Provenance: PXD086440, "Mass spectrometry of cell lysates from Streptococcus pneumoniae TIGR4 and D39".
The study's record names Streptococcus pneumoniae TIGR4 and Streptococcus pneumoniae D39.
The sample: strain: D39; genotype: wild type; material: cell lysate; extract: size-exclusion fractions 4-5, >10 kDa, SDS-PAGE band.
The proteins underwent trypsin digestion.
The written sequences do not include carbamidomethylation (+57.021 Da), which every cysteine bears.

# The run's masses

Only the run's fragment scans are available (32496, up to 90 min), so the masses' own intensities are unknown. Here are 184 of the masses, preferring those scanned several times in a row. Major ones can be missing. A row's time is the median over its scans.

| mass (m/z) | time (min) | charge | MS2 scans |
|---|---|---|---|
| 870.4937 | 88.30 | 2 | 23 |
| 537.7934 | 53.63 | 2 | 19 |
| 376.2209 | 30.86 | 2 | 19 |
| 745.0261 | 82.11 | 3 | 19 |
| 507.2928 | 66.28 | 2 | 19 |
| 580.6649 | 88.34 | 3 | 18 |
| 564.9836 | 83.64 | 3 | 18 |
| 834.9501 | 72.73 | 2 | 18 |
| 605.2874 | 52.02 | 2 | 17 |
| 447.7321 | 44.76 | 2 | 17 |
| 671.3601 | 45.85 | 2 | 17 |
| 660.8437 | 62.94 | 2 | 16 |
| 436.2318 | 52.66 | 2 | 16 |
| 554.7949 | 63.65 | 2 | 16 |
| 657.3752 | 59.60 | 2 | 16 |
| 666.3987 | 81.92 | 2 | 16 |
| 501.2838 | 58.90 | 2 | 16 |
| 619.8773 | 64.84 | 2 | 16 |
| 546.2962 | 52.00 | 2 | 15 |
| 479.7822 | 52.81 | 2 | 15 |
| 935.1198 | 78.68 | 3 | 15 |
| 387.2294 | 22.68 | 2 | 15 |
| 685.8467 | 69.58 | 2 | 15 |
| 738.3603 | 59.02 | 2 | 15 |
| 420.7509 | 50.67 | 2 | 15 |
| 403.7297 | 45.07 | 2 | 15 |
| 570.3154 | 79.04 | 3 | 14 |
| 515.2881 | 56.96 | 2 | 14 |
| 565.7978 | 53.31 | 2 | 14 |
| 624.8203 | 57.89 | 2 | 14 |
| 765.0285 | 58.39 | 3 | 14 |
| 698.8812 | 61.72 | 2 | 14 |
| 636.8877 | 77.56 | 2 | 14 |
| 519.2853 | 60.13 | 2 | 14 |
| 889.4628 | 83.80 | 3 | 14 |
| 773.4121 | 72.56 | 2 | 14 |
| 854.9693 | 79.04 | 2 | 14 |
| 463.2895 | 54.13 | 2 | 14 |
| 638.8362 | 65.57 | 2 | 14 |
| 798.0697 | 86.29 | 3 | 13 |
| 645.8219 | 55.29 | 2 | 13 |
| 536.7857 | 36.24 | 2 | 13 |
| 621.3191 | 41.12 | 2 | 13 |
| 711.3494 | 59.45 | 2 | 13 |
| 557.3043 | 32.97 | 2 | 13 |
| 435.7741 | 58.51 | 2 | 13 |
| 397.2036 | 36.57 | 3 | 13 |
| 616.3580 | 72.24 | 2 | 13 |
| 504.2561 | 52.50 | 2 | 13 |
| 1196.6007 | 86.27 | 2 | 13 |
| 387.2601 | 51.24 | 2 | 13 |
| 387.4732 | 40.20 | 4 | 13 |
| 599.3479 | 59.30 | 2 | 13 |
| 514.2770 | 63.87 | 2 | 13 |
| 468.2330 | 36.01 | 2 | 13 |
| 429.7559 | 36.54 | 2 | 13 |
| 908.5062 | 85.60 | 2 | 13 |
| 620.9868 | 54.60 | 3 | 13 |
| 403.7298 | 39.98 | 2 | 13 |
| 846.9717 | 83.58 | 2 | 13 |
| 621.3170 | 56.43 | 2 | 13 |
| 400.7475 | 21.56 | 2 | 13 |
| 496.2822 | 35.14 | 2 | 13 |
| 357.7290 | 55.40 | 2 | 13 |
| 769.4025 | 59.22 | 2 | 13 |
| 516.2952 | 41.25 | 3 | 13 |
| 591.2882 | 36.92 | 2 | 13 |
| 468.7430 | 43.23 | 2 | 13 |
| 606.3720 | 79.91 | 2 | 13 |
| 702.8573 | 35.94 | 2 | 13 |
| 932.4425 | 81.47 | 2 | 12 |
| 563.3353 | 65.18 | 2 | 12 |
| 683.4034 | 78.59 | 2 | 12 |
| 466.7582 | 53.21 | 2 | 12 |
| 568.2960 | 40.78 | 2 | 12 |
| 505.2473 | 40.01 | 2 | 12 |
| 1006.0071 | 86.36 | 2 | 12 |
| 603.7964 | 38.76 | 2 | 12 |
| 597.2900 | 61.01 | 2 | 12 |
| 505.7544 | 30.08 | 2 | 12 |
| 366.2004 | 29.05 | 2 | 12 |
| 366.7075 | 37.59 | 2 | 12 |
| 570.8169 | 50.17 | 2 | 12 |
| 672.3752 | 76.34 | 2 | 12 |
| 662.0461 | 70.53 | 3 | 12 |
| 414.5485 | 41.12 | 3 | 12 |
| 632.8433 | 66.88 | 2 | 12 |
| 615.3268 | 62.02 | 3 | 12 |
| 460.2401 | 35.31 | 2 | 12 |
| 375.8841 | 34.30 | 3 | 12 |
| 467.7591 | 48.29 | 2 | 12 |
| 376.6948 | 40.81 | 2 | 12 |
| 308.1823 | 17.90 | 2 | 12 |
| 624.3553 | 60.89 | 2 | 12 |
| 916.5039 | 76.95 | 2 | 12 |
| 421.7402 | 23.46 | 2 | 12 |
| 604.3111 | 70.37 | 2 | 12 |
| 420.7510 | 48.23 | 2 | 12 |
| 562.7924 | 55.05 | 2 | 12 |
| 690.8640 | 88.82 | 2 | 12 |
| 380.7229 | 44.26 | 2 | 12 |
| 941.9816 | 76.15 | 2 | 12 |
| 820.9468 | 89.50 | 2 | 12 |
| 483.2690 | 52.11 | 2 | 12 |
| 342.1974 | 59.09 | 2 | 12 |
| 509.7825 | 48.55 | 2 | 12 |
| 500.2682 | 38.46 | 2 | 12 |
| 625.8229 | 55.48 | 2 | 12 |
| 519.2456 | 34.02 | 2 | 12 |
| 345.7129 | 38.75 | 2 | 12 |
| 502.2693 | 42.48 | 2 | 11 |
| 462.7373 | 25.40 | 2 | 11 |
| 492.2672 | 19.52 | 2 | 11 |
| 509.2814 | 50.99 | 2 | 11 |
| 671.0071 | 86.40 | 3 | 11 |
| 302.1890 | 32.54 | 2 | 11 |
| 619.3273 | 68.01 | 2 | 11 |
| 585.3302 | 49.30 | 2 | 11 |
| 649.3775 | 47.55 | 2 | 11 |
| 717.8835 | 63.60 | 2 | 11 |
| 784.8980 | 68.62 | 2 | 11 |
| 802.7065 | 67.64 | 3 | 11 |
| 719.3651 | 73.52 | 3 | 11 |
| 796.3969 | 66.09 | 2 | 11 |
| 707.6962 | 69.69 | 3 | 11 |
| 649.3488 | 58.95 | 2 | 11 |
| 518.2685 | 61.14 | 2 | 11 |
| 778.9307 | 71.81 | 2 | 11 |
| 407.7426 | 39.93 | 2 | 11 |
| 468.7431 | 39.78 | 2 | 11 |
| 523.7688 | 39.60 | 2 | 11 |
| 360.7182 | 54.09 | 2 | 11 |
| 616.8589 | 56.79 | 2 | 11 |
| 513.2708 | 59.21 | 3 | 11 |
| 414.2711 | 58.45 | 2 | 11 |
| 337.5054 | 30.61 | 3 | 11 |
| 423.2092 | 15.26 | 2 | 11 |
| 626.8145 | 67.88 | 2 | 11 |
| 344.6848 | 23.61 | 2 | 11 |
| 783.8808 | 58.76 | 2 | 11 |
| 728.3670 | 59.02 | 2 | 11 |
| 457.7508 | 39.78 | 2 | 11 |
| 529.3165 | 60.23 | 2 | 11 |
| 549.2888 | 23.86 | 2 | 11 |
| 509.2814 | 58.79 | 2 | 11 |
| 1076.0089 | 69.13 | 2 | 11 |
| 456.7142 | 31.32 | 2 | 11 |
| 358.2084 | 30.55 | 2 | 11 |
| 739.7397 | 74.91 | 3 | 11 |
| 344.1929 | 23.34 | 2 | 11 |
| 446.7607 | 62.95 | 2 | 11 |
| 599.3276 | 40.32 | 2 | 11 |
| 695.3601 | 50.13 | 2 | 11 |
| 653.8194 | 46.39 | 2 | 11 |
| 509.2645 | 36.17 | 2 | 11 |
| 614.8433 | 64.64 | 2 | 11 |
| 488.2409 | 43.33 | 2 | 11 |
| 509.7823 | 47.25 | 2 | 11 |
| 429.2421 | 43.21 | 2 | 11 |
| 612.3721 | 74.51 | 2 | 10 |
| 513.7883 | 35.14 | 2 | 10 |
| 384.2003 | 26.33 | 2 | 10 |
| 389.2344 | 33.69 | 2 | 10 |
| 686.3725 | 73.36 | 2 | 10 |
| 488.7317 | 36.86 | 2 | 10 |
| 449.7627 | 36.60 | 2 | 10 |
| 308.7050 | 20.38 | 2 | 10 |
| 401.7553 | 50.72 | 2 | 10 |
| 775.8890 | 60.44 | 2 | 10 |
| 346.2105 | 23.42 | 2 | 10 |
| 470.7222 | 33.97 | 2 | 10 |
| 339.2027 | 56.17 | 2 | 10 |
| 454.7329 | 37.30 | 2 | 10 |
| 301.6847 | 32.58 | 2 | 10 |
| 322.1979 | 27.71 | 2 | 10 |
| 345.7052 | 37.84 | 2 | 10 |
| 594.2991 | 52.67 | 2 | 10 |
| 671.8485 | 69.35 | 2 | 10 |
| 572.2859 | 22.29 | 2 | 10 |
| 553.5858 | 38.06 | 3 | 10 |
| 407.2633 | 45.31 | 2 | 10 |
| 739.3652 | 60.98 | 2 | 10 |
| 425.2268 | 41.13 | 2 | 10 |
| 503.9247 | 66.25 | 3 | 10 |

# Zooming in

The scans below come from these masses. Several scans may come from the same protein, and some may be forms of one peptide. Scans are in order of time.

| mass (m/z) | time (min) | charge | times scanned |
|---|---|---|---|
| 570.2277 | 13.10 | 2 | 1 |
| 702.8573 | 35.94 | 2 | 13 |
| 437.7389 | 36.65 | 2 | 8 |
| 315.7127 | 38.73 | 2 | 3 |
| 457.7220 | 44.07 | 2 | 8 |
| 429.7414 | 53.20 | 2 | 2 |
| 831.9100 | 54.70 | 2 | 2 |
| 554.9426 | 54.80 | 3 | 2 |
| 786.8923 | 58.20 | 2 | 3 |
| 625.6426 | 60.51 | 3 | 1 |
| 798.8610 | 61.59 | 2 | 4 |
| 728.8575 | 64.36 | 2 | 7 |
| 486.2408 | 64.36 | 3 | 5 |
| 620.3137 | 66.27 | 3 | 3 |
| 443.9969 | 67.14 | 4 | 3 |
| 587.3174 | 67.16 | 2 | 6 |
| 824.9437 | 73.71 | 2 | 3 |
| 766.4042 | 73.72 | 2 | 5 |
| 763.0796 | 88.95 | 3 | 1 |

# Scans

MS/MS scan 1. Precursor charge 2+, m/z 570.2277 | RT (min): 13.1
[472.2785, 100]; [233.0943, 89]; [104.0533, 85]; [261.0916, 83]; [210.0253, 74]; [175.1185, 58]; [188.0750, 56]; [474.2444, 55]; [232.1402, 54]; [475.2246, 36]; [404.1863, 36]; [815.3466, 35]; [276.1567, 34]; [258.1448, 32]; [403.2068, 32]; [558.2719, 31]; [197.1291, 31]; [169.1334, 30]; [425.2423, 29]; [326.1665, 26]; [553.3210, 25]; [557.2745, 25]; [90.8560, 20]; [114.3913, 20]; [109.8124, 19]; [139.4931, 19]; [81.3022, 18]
Top hit: MEEEM[Oxidation]AGNGR, 0.98
From: Phosphoglucosamine mutase (glmM, Q04JI8)
Fragment annotation: 233.0943 [a(2)+]; 104.0533 [imm. M]; 261.0916 [b(2)+]; 175.1185 [y(1)+]; 474.2444 [y(5)+]; 232.1402 [y(2)+]; 403.2068 [y(4)+]

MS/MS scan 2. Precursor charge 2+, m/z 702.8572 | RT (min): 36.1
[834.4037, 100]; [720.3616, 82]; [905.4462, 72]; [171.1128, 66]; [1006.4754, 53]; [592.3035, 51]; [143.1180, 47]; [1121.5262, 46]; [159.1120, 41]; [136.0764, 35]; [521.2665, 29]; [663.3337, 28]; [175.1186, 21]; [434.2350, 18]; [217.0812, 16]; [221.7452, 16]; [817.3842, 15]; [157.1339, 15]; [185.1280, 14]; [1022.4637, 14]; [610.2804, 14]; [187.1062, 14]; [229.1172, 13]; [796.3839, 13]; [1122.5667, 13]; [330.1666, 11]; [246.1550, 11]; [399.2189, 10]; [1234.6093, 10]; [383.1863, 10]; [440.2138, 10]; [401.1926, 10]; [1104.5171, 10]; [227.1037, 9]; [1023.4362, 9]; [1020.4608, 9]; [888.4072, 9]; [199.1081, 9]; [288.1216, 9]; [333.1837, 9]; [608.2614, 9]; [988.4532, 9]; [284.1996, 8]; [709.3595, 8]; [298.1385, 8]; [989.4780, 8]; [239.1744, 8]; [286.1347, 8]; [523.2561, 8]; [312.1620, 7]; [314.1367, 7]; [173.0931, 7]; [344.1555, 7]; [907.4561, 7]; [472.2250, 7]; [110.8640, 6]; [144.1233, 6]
Top hit: VALDTANGAASTSAR, 0.99
From: Phosphoglucosamine mutase (glmM, Q04JI8)
Fragment annotation: 834.4037 [y(9)+]; 720.3616 [y(8)+]; 905.4462 [y(10)+]; 171.1128 [b(2)+]; 1006.4754 [y(11)+]; 592.3035 [y(6)+]; 143.1180 [a(2)+]; 1121.5262 [y(12)+]; 521.2665 [y(5)+]; 663.3337 [y(7)+]; 175.1186 [y(1)+]; 434.2350 [y(4)+]; 217.0812 [int(DT)]; 817.3842 [y(9)-NH3+]; 157.1339 [int(AL-CO)]; 185.1280 [int(AL)]; 229.1172 [int(LD)]; 796.3839 [b(9)-NH3+]; 330.1666 [int(LDT)]; 246.1550 [y(2)+]; 399.2189 [b(4)+]; 1234.6093 [y(13)+]; 888.4072 [y(10)-NH3+]; 333.1837 [y(3)+]; 284.1996 [b(3)+]; 989.4780 [y(11)-NH3+]; 173.0931 [int(TA)]; 344.1555 [int(TANG)]; 144.1233 [a(2)+ isotope]

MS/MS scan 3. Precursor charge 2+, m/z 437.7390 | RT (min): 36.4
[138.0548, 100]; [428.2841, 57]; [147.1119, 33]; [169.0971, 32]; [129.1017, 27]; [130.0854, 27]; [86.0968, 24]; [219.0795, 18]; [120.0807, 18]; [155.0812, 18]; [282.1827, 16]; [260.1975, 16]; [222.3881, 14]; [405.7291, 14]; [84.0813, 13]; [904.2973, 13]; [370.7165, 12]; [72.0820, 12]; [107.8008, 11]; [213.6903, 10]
Top hit: AM[Oxidation]EVPAIK, 0.99
From: Phosphoglucosamine mutase (glmM, Q04JI8)
Fragment annotation: 428.2841 [y(4)+]; 147.1119 [y(1)+]; 129.1017 [y(1)-H2O+]; 130.0854 [y(1)-NH3+]; 86.0968 [imm. L/I]; 219.0795 [b(2)+]; 155.0812 [b(2)-CH4SO+]; 282.1827 [int(PAI)]; 260.1975 [y(2)+]; 84.0813 [imm. K-NH3]; 72.0820 [imm. V]

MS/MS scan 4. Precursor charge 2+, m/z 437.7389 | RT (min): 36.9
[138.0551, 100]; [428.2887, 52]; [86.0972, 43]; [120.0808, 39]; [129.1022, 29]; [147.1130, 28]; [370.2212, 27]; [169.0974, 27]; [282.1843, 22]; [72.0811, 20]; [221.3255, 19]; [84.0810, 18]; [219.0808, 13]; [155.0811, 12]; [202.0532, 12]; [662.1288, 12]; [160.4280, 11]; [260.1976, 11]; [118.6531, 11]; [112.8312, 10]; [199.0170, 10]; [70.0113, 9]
The same precursor as scan 3 and at about the same time. Shared peaks include that scan's b(2)+, y(1)+, y(2)+ and y(4)+.
Top hit: AM[Oxidation]EVPAIK, 0.99
From: Phosphoglucosamine mutase (glmM, Q04JI8)
Fragment annotation: 428.2887 [y(4)+]; 86.0972 [imm. L/I]; 129.1022 [y(1)-H2O+]; 147.1130 [y(1)+]; 72.0811 [imm. V]; 84.0810 [imm. K-NH3]; 219.0808 [b(2)+]; 155.0811 [b(2)-CH4SO+]; 260.1976 [y(2)+]

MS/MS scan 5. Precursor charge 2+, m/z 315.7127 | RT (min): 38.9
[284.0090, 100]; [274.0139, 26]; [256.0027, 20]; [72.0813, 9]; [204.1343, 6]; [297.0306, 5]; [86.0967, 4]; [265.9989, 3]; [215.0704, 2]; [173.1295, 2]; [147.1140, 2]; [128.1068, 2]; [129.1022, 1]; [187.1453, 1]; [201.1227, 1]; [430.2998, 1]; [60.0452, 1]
Top hit: no peptide assigned

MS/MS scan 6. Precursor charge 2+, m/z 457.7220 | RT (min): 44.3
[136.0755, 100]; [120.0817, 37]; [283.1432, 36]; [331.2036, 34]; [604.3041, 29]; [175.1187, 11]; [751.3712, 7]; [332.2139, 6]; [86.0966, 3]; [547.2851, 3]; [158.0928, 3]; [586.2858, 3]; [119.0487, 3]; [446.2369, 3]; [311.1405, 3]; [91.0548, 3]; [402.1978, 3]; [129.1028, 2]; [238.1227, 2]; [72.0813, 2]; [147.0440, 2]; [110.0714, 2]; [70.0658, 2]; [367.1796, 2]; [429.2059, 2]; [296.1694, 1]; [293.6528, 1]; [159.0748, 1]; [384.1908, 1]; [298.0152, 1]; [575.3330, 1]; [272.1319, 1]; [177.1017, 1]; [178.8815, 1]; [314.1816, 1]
Top hit: YFGTDGVR, 0.99
From: Phosphoglucosamine mutase (glmM, Q04JI8)
Fragment annotation: 136.0755 [imm. Y]; 120.0817 [imm. F]; 283.1432 [a(2)+]; 331.2036 [y(3)+]; 604.3041 [y(6)+]; 175.1187 [y(1)+]; 751.3712 [y(7)+]; 547.2851 [y(5)+]; 158.0928 [y(1)-NH3+]; 586.2858 [y(6)-H2O+]; 446.2369 [y(4)+]; 311.1405 [b(2)+]; 72.0813 [imm. V]; 367.1796 [y(7)-H2O++]; 429.2059 [y(4)-NH3+]; 293.6528 [y(6)-H2O++]; 159.0748 [int(GT)]; 314.1816 [y(3)-NH3+]

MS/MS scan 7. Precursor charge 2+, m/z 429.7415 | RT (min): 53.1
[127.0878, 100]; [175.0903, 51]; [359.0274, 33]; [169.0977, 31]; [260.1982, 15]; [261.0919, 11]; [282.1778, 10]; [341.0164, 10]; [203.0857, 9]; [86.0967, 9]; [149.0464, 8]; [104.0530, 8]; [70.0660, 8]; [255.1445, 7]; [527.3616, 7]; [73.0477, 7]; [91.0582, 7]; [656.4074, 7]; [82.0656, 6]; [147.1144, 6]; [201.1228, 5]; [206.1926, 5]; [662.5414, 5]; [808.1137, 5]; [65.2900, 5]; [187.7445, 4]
Compared with scan 4, the neutral mass is about 15.99 Da lighter. The peaks in common include scan 4's y(1)+ and y(2)+. Moved by the same mass: that scan's b(2)+ to 203.0857.
Top hit: AMEVPAIK, 0.99
From: Phosphoglucosamine mutase (glmM, Q04JI8)
Fragment annotation: 175.0903 [a(2)+]; 260.1982 [y(2)+]; 203.0857 [b(2)+]; 86.0967 [imm. L/I]; 104.0530 [imm. M]; 70.0660 [imm. P]; 527.3616 [y(5)+]; 656.4074 [y(6)+]; 147.1144 [y(1)+]

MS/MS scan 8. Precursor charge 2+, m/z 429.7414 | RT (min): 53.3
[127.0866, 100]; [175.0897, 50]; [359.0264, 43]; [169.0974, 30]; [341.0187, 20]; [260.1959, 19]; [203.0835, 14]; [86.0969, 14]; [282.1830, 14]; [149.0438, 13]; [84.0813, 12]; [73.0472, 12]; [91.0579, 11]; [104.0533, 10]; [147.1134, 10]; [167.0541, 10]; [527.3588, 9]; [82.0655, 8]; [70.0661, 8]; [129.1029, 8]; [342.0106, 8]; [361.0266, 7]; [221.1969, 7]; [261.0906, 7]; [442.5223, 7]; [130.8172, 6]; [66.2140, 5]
Same precursor as scan 7 and at about the same time. Shared peaks include that scan's b(2)+, y(1)+, y(2)+ and y(5)+.
Top hit: AMEVPAIK, 0.95
From: Phosphoglucosamine mutase (glmM, Q04JI8)
Fragment annotation: 175.0897 [a(2)+]; 260.1959 [y(2)+]; 203.0835 [b(2)+]; 86.0969 [imm. L/I]; 282.1830 [int(PAI)]; 84.0813 [imm. K-NH3]; 104.0533 [imm. M]; 147.1134 [y(1)+]; 527.3588 [y(5)+]; 70.0661 [imm. P]; 129.1029 [y(1)-H2O+]

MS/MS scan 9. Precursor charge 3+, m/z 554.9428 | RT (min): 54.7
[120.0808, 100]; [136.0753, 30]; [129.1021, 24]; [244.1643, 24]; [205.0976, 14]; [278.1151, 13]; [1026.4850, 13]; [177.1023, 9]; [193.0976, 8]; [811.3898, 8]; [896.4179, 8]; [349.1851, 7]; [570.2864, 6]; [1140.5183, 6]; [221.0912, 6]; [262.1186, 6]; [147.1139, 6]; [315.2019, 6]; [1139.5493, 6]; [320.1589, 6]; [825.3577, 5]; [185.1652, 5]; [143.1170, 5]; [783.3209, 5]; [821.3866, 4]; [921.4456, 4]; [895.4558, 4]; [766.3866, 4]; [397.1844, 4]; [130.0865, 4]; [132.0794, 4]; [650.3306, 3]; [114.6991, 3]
Top hit: FGGYVLSQHETEAPK, 0.99
From: Phosphoglucosamine mutase (glmM, Q04JI8)
Fragment annotation: 120.0808 [imm. F]; 136.0753 [imm. Y]; 129.1021 [y(1)-H2O+]; 244.1643 [y(2)+]; 205.0976 [b(2)+]; 278.1151 [int(GGY)]; 1026.4850 [y(9)+]; 177.1023 [a(2)+]; 193.0976 [int(GY-CO)]; 811.3898 [y(7)+]; 570.2864 [y(10)++]; 221.0912 [int(GY)]; 262.1186 [b(3)+]; 147.1139 [y(1)+]; 315.2019 [y(3)+]; 1139.5493 [y(10)+]; 320.1589 [int(GYV)]; 921.4456 [y(8)-H2O+]; 130.0865 [y(1)-NH3+]

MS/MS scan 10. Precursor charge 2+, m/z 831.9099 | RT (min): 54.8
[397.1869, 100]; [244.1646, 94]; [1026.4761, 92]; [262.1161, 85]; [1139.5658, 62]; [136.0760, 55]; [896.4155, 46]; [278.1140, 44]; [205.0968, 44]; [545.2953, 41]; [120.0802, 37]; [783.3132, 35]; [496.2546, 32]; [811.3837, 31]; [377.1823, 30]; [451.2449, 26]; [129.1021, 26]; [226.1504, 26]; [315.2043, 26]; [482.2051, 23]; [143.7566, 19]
Same neutral mass as scan 9, in a different charge state and at about the same time. Shared peaks include that scan's b(2)+, b(3)+, y(2)+, y(3)+, y(7)+, y(9)+ and y(10)+.
Top hit: FGGYVLSQHETEAPK, 0.99
From: Phosphoglucosamine mutase (glmM, Q04JI8)
Fragment annotation: 244.1646 [y(2)+]; 1026.4761 [y(9)+]; 262.1161 [b(3)+]; 1139.5658 [y(10)+]; 136.0760 [imm. Y]; 278.1140 [int(GGY)]; 205.0968 [b(2)+]; 545.2953 [y(5)+]; 120.0802 [imm. F]; 811.3837 [y(7)+]; 377.1823 [int(GGYV)]; 129.1021 [y(1)-H2O+]; 315.2043 [y(3)+]

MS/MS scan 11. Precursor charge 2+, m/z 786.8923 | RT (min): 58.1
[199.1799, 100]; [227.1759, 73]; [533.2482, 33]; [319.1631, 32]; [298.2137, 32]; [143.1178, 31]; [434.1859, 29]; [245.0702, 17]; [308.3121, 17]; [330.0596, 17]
Top hit: LIAVDENGDIVDGDK, 0.90
From: Phosphoglucosamine mutase (glmM, Q04JI8)
Fragment annotation: 199.1799 [a(2)+]; 227.1759 [b(2)+]; 533.2482 [y(5)+]; 319.1631 [y(3)+]; 298.2137 [b(3)+]; 434.1859 [y(4)+]

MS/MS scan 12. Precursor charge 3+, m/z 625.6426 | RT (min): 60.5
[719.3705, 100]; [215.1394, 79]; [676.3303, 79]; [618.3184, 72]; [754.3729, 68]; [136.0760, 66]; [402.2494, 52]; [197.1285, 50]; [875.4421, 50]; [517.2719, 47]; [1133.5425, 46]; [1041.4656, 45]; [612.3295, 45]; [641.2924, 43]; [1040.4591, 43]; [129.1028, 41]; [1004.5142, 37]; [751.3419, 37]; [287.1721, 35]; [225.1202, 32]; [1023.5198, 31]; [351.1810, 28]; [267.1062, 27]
Top hit: KYEGYLVSTGTPLDGM[Oxidation]K, 0.60
From: Phosphoglucosamine mutase (glmM, Q04JI8), if the peptide is right
Fragment annotation: 676.3303 [y(6)+]; 754.3729 [b(6)+]; 136.0760 [imm. Y]; 641.2924 [b(5)+]; 129.1028 [y(1)-H2O+]; 287.1721 [y(3)-CH4SO+]; 1023.5198 [b(9)-H2O+]
Looks chimeric with: ELSYLHEEGVTTDNLR (3+), giving 517.2719 [y(4)+]; 618.3184 [y(5)+]; 719.3705 [y(6)+]; 1133.5425 [y(10)+]

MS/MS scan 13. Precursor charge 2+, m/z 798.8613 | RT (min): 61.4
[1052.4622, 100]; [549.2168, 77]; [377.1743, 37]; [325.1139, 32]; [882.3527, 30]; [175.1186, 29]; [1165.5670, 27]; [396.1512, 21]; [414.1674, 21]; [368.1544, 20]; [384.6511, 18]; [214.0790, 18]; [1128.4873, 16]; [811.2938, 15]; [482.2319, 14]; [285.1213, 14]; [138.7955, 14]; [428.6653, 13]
Top hit: ESGSAIGLAFDGDSDR, 0.90
From: Phosphoglucosamine mutase (glmM, Q04JI8)
Fragment annotation: 1052.4622 [y(10)+]; 549.2168 [y(5)+]; 377.1743 [y(3)+]; 882.3527 [y(8)+]; 175.1186 [y(1)+]; 1165.5670 [y(11)+]; 414.1674 [b(5)-H2O+]

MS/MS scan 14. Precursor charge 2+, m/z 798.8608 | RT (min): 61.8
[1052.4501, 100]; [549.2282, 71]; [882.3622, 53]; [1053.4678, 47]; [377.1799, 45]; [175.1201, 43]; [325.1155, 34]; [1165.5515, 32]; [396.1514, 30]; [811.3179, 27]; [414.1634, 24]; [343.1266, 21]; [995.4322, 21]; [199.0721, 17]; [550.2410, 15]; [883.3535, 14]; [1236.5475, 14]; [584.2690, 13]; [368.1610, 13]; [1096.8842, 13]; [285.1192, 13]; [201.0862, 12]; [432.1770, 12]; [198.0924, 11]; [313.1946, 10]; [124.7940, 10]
Same precursor as scan 13 and at about the same time. Recurring here: scan 13's y(1)+, y(3)+, y(5)+, y(8)+, y(10)+ and y(11)+.
Top hit: ESGSAIGLAFDGDSDR, 0.99
From: Phosphoglucosamine mutase (glmM, Q04JI8)
Fragment annotation: 1052.4501 [y(10)+]; 549.2282 [y(5)+]; 882.3622 [y(8)+]; 377.1799 [y(3)+]; 175.1201 [y(1)+]; 1165.5515 [y(11)+]; 811.3179 [y(7)+]; 414.1634 [b(5)-H2O+]; 343.1266 [b(4)-H2O+]; 995.4322 [y(9)+]; 199.0721 [b(2)-H2O+]; 584.2690 [b(7)-H2O+]; 432.1770 [b(5)+]

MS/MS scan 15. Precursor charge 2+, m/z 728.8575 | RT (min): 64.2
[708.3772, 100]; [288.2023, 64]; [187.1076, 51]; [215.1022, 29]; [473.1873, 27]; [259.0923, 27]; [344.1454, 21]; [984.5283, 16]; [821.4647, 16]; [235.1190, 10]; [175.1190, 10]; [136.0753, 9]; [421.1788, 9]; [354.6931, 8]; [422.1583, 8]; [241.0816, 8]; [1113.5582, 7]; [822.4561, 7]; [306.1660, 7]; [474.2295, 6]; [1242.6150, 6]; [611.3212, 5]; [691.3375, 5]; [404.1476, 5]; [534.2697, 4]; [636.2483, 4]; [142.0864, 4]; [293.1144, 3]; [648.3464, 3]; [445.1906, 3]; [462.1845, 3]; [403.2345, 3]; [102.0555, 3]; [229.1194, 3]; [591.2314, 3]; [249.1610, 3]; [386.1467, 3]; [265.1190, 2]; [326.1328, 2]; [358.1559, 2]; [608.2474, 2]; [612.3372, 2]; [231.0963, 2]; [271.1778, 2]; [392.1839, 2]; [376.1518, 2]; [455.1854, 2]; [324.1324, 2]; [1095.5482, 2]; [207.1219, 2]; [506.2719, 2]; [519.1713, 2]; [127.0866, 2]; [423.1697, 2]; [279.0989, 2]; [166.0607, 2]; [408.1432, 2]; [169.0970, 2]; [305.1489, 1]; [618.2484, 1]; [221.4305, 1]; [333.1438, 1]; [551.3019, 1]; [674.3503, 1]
Top hit: DVEEYIPHADLR, 0.99
From: Small ribosomal subunit protein uS9 (rpsI, Q04MF5)
Fragment annotation: 708.3772 [y(6)+]; 288.2023 [y(2)+]; 187.1076 [a(2)+]; 215.1022 [b(2)+]; 473.1873 [b(4)+]; 259.0923 [int(EE)]; 344.1454 [b(3)+]; 984.5283 [y(8)+]; 821.4647 [y(7)+]; 235.1190 [int(PH)]; 175.1190 [y(1)+]; 136.0753 [imm. Y]; 354.6931 [y(6)++]; 422.1583 [int(EEY)]; 241.0816 [int(EE-H2O)]; 1113.5582 [y(9)+]; 1242.6150 [y(10)+]; 611.3212 [y(5)+]; 404.1476 [int(EEY-H2O)]; 534.2697 [int(PHADL)]; 636.2483 [b(5)+]; 293.1144 [int(EY)]; 445.1906 [a(4)+]; 403.2345 [y(3)+]; 102.0555 [imm. E]; 229.1194 [int(VE)]; 265.1190 [int(EY-CO)]; 326.1328 [b(3)-H2O+]; 231.0963 [int(EE-CO)]; 271.1778 [y(2)-NH3+]; 324.1324 [int(HAD)]; 1095.5482 [y(9)-H2O+]; 207.1219 [int(PH-CO)]; 618.2484 [b(5)-H2O+]

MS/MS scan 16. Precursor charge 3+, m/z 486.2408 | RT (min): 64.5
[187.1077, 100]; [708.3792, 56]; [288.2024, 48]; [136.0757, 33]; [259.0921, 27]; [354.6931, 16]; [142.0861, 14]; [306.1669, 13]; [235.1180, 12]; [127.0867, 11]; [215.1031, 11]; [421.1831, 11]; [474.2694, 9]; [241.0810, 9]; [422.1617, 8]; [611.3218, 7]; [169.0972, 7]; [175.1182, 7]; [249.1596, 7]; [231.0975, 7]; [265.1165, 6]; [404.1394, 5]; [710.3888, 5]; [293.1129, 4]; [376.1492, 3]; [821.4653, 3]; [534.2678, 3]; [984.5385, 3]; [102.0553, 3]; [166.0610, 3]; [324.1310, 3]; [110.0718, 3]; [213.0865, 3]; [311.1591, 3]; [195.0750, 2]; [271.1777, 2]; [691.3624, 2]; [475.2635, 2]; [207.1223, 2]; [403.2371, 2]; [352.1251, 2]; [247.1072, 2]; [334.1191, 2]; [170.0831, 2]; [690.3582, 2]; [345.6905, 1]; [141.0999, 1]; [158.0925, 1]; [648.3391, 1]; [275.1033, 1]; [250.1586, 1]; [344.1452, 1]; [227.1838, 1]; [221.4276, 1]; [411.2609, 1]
Same neutral mass as scan 15, at another charge and at about the same time. Shared peaks include that scan's y(1)+, y(2)+, y(3)+, y(5)+, y(6)+, y(6)++, y(7)+ and y(8)+.
Top hit: DVEEYIPHADLR, 0.99
From: Small ribosomal subunit protein uS9 (rpsI, Q04MF5)
Fragment annotation: 187.1077 [a(2)+]; 708.3792 [y(6)+]; 288.2024 [y(2)+]; 136.0757 [imm. Y]; 259.0921 [int(EE)]; 354.6931 [y(6)++]; 306.1669 [y(5)++]; 235.1180 [int(PH)]; 215.1031 [b(2)+]; 421.1831 [int(PHAD)]; 474.2694 [y(4)+]; 241.0810 [int(EE-H2O)]; 611.3218 [y(5)+]; 175.1182 [y(1)+]; 231.0975 [int(EE-CO)]; 265.1165 [int(EY-CO)]; 293.1129 [int(EY)]; 821.4653 [y(7)+]; 534.2678 [int(PHADL)]; 984.5385 [y(8)+]; 102.0553 [imm. E]; 324.1310 [int(HAD)]; 110.0718 [imm. H]; 271.1777 [y(2)-NH3+]; 691.3624 [y(6)-NH3+]; 207.1223 [int(PH-CO)]; 403.2371 [y(3)+]; 690.3582 [y(6)-H2O+]; 345.6905 [y(6)-H2O++]; 158.0925 [y(1)-NH3+]; 275.1033 [int(EY-H2O)]; 344.1452 [b(3)+]

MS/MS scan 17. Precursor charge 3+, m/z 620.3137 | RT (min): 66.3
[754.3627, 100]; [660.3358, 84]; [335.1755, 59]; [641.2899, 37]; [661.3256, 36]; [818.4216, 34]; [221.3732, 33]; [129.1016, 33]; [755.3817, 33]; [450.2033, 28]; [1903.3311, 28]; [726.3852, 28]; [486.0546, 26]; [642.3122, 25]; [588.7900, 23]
Top hit: KYEGYLVSTGTPLDGMK, 0.90
From: Phosphoglucosamine mutase (glmM, Q04JI8)
Fragment annotation: 754.3627 [b(6)+]; 660.3358 [y(6)+]; 335.1755 [y(3)+]; 641.2899 [b(5)+]; 818.4216 [y(8)+]; 129.1016 [y(1)-H2O+]; 450.2033 [y(4)+]; 726.3852 [a(6)+]

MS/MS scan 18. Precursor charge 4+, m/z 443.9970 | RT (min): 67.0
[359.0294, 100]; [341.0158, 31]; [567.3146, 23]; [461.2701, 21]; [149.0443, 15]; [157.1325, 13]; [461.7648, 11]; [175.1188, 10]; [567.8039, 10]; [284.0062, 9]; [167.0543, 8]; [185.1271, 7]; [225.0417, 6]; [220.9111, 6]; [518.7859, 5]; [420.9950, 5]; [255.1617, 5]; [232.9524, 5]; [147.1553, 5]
Top hit: ALLQVDPDFRDSLKR, 0.90
From: Small ribosomal subunit protein uS9 (rpsI, Q04MF5)
Fragment annotation: 567.3146 [y(9)++]; 461.2701 [y(7)++]; 157.1325 [a(2)+]; 175.1188 [y(1)+]; 185.1271 [b(2)+]; 518.7859 [y(8)++]

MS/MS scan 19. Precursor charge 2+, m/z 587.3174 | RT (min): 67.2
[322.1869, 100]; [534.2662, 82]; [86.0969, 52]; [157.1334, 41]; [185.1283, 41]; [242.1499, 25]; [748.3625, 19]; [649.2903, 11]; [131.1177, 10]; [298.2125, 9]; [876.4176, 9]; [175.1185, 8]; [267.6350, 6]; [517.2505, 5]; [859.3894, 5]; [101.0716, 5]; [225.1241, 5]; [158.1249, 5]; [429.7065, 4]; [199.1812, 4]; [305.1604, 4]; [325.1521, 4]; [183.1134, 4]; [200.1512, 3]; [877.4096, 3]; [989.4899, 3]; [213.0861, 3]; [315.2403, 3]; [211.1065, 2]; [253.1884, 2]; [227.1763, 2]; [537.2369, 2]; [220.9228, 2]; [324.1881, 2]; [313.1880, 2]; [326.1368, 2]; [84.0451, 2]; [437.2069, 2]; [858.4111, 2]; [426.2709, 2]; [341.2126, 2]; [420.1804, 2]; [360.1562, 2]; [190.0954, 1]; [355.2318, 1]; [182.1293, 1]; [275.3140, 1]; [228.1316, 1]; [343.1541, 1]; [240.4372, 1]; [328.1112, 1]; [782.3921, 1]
Top hit: ALLQVDPDFR, 0.99
From: Small ribosomal subunit protein uS9 (rpsI, Q04MF5)
Fragment annotation: 322.1869 [y(2)+]; 534.2662 [y(4)+]; 86.0969 [imm. L/I]; 157.1334 [a(2)+]; 185.1283 [b(2)+]; 242.1499 [int(LQ)]; 748.3625 [y(6)+]; 649.2903 [y(5)+]; 298.2125 [b(3)+]; 876.4176 [y(7)+]; 175.1185 [y(1)+]; 859.3894 [y(7)-NH3+]; 101.0716 [imm. Q]; 429.7065 [y(7)-H2O++]; 199.1812 [int(LL-CO)]; 305.1604 [y(2)-NH3+]; 325.1521 [y(5)++]; 213.0861 [int(DP)]; 227.1763 [int(LL)]; 84.0451 [imm. Q-NH3]; 858.4111 [y(7)-H2O+]; 426.2709 [b(4)+]; 360.1562 [int(PDF)]; 355.2318 [int(LLQ)]; 228.1316 [int(QV)]; 328.1112 [int(DPD)]

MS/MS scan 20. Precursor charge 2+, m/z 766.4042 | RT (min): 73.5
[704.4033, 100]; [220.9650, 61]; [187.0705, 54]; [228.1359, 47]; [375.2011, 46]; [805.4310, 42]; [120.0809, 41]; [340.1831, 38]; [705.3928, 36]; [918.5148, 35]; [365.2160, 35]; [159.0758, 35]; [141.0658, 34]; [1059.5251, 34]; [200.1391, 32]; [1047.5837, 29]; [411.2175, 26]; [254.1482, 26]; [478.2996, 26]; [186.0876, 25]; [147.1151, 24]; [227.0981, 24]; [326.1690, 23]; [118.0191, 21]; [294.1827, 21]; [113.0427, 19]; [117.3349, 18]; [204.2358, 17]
Top hit: GEANLELTPELAFK, 0.99
From: Phosphoglucosamine mutase (glmM, Q04JI8)
Fragment annotation: 704.4033 [y(6)+]; 187.0705 [b(2)+]; 805.4310 [y(7)+]; 120.0809 [imm. F]; 340.1831 [int(PEL)]; 918.5148 [y(8)+]; 365.2160 [y(3)+]; 159.0758 [a(2)+]; 1047.5837 [y(9)+]; 478.2996 [y(4)+]; 186.0876 [int(AN)]; 147.1151 [y(1)+]; 294.1827 [y(2)+]

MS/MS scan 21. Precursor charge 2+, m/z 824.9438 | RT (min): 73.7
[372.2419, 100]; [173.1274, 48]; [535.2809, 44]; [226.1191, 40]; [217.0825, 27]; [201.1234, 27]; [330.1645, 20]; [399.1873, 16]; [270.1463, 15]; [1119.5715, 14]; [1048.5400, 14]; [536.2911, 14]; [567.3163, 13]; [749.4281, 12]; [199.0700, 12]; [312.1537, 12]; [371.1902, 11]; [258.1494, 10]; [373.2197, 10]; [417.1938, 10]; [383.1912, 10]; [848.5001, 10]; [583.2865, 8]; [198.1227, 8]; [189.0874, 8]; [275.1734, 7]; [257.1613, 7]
Top hit: SLSELAAEVTIYPQK, 0.90
From: Phosphoglucosamine mutase (glmM, Q04JI8)
Fragment annotation: 173.1274 [a(2)+]; 535.2809 [y(4)+]; 201.1234 [b(2)+]; 330.1645 [int(LSE)]; 399.1873 [b(4)-H2O+]; 270.1463 [b(3)-H2O+]; 749.4281 [y(6)+]; 258.1494 [y(2)-NH3+]; 417.1938 [b(4)+]; 848.5001 [y(7)+]; 275.1734 [y(2)+]; 257.1613 [y(2)-H2O+]

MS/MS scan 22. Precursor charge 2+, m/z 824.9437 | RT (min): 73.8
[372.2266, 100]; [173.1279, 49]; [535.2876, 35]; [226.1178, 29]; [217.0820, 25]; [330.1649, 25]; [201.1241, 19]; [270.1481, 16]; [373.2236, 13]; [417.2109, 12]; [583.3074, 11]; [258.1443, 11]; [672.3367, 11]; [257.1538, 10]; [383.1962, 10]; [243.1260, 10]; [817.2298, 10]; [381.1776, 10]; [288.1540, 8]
Top hit: SLSELAAEVTIYPQK, 0.90
From: Phosphoglucosamine mutase (glmM, Q04JI8)
Fragment annotation: 372.2266 [y(3)+]; 173.1279 [a(2)+]; 535.2876 [y(4)+]; 226.1178 [int(PQ)]; 217.0820 [int(SE)]; 330.1649 [int(LSE)]; 201.1241 [b(2)+]; 270.1481 [b(3)-H2O+]; 583.3074 [b(6)-H2O+]; 258.1443 [y(2)-NH3+]; 288.1540 [b(3)+]

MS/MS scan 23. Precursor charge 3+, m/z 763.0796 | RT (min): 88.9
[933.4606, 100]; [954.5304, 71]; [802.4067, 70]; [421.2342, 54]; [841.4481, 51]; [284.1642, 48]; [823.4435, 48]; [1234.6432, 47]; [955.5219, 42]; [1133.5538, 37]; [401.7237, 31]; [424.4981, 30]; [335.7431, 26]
Top hit: KGQLAQNTIVTTVMSNLGFHK, 0.90
From: Phosphoglucosamine mutase (glmM, Q04JI8)
Fragment annotation: 933.4606 [y(8)+]; 954.5304 [b(9)+]; 802.4067 [y(7)+]; 421.2342 [b(8)++]; 841.4481 [b(8)+]; 823.4435 [b(8)-H2O+]; 1234.6432 [y(11)+]

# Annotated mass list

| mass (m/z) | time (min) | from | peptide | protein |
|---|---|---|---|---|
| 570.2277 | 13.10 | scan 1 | MEEEM[Oxidation]AGNGR | glmM |
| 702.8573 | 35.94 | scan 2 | VALDTANGAASTSAR | glmM |
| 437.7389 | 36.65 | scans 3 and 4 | AM[Oxidation]EVPAIK | glmM |
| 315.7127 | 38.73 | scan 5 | not assigned | - |
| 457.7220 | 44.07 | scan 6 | YFGTDGVR | glmM |
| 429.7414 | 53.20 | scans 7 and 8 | AMEVPAIK | glmM |
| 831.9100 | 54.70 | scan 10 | FGGYVLSQHETEAPK | glmM |
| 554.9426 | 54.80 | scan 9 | FGGYVLSQHETEAPK | glmM |
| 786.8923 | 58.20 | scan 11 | LIAVDENGDIVDGDK | glmM |
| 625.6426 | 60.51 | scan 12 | KYEGYLVSTGTPLDGM[Oxidation]K (uncertain) | glmM, if the peptide is right |
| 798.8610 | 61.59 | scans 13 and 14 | ESGSAIGLAFDGDSDR | glmM |
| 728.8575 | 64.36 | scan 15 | DVEEYIPHADLR | rpsI |
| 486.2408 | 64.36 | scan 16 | DVEEYIPHADLR | rpsI |
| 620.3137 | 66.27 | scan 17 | KYEGYLVSTGTPLDGMK | glmM |
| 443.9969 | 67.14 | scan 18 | ALLQVDPDFRDSLKR | rpsI |
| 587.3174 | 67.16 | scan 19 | ALLQVDPDFR | rpsI |
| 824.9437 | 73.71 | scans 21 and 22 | SLSELAAEVTIYPQK | glmM |
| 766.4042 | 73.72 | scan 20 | GEANLELTPELAFK | glmM |
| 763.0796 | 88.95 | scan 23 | KGQLAQNTIVTTVMSNLGFHK | glmM |

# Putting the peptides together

- Scans 1, 2, 3, 4, 6, 7, 8, 9, 10, 11, 13, 14, 17, 20, 21, 22 and 23: 11 peptides of Phosphoglucosamine mutase (glmM, Q04JI8). These scans cover residues 4-25, 29-43, 159-190, 230-260, 272-292, 358-372, 386-393 and 399-408 of its 450 residues. Scan 12 may belong here too.
- Scans 15, 16, 18 and 19: 3 peptides of Small ribosomal subunit protein uS9 (rpsI, Q04MF5). These scans cover residues 34-45 and 86-100 of its 130 residues.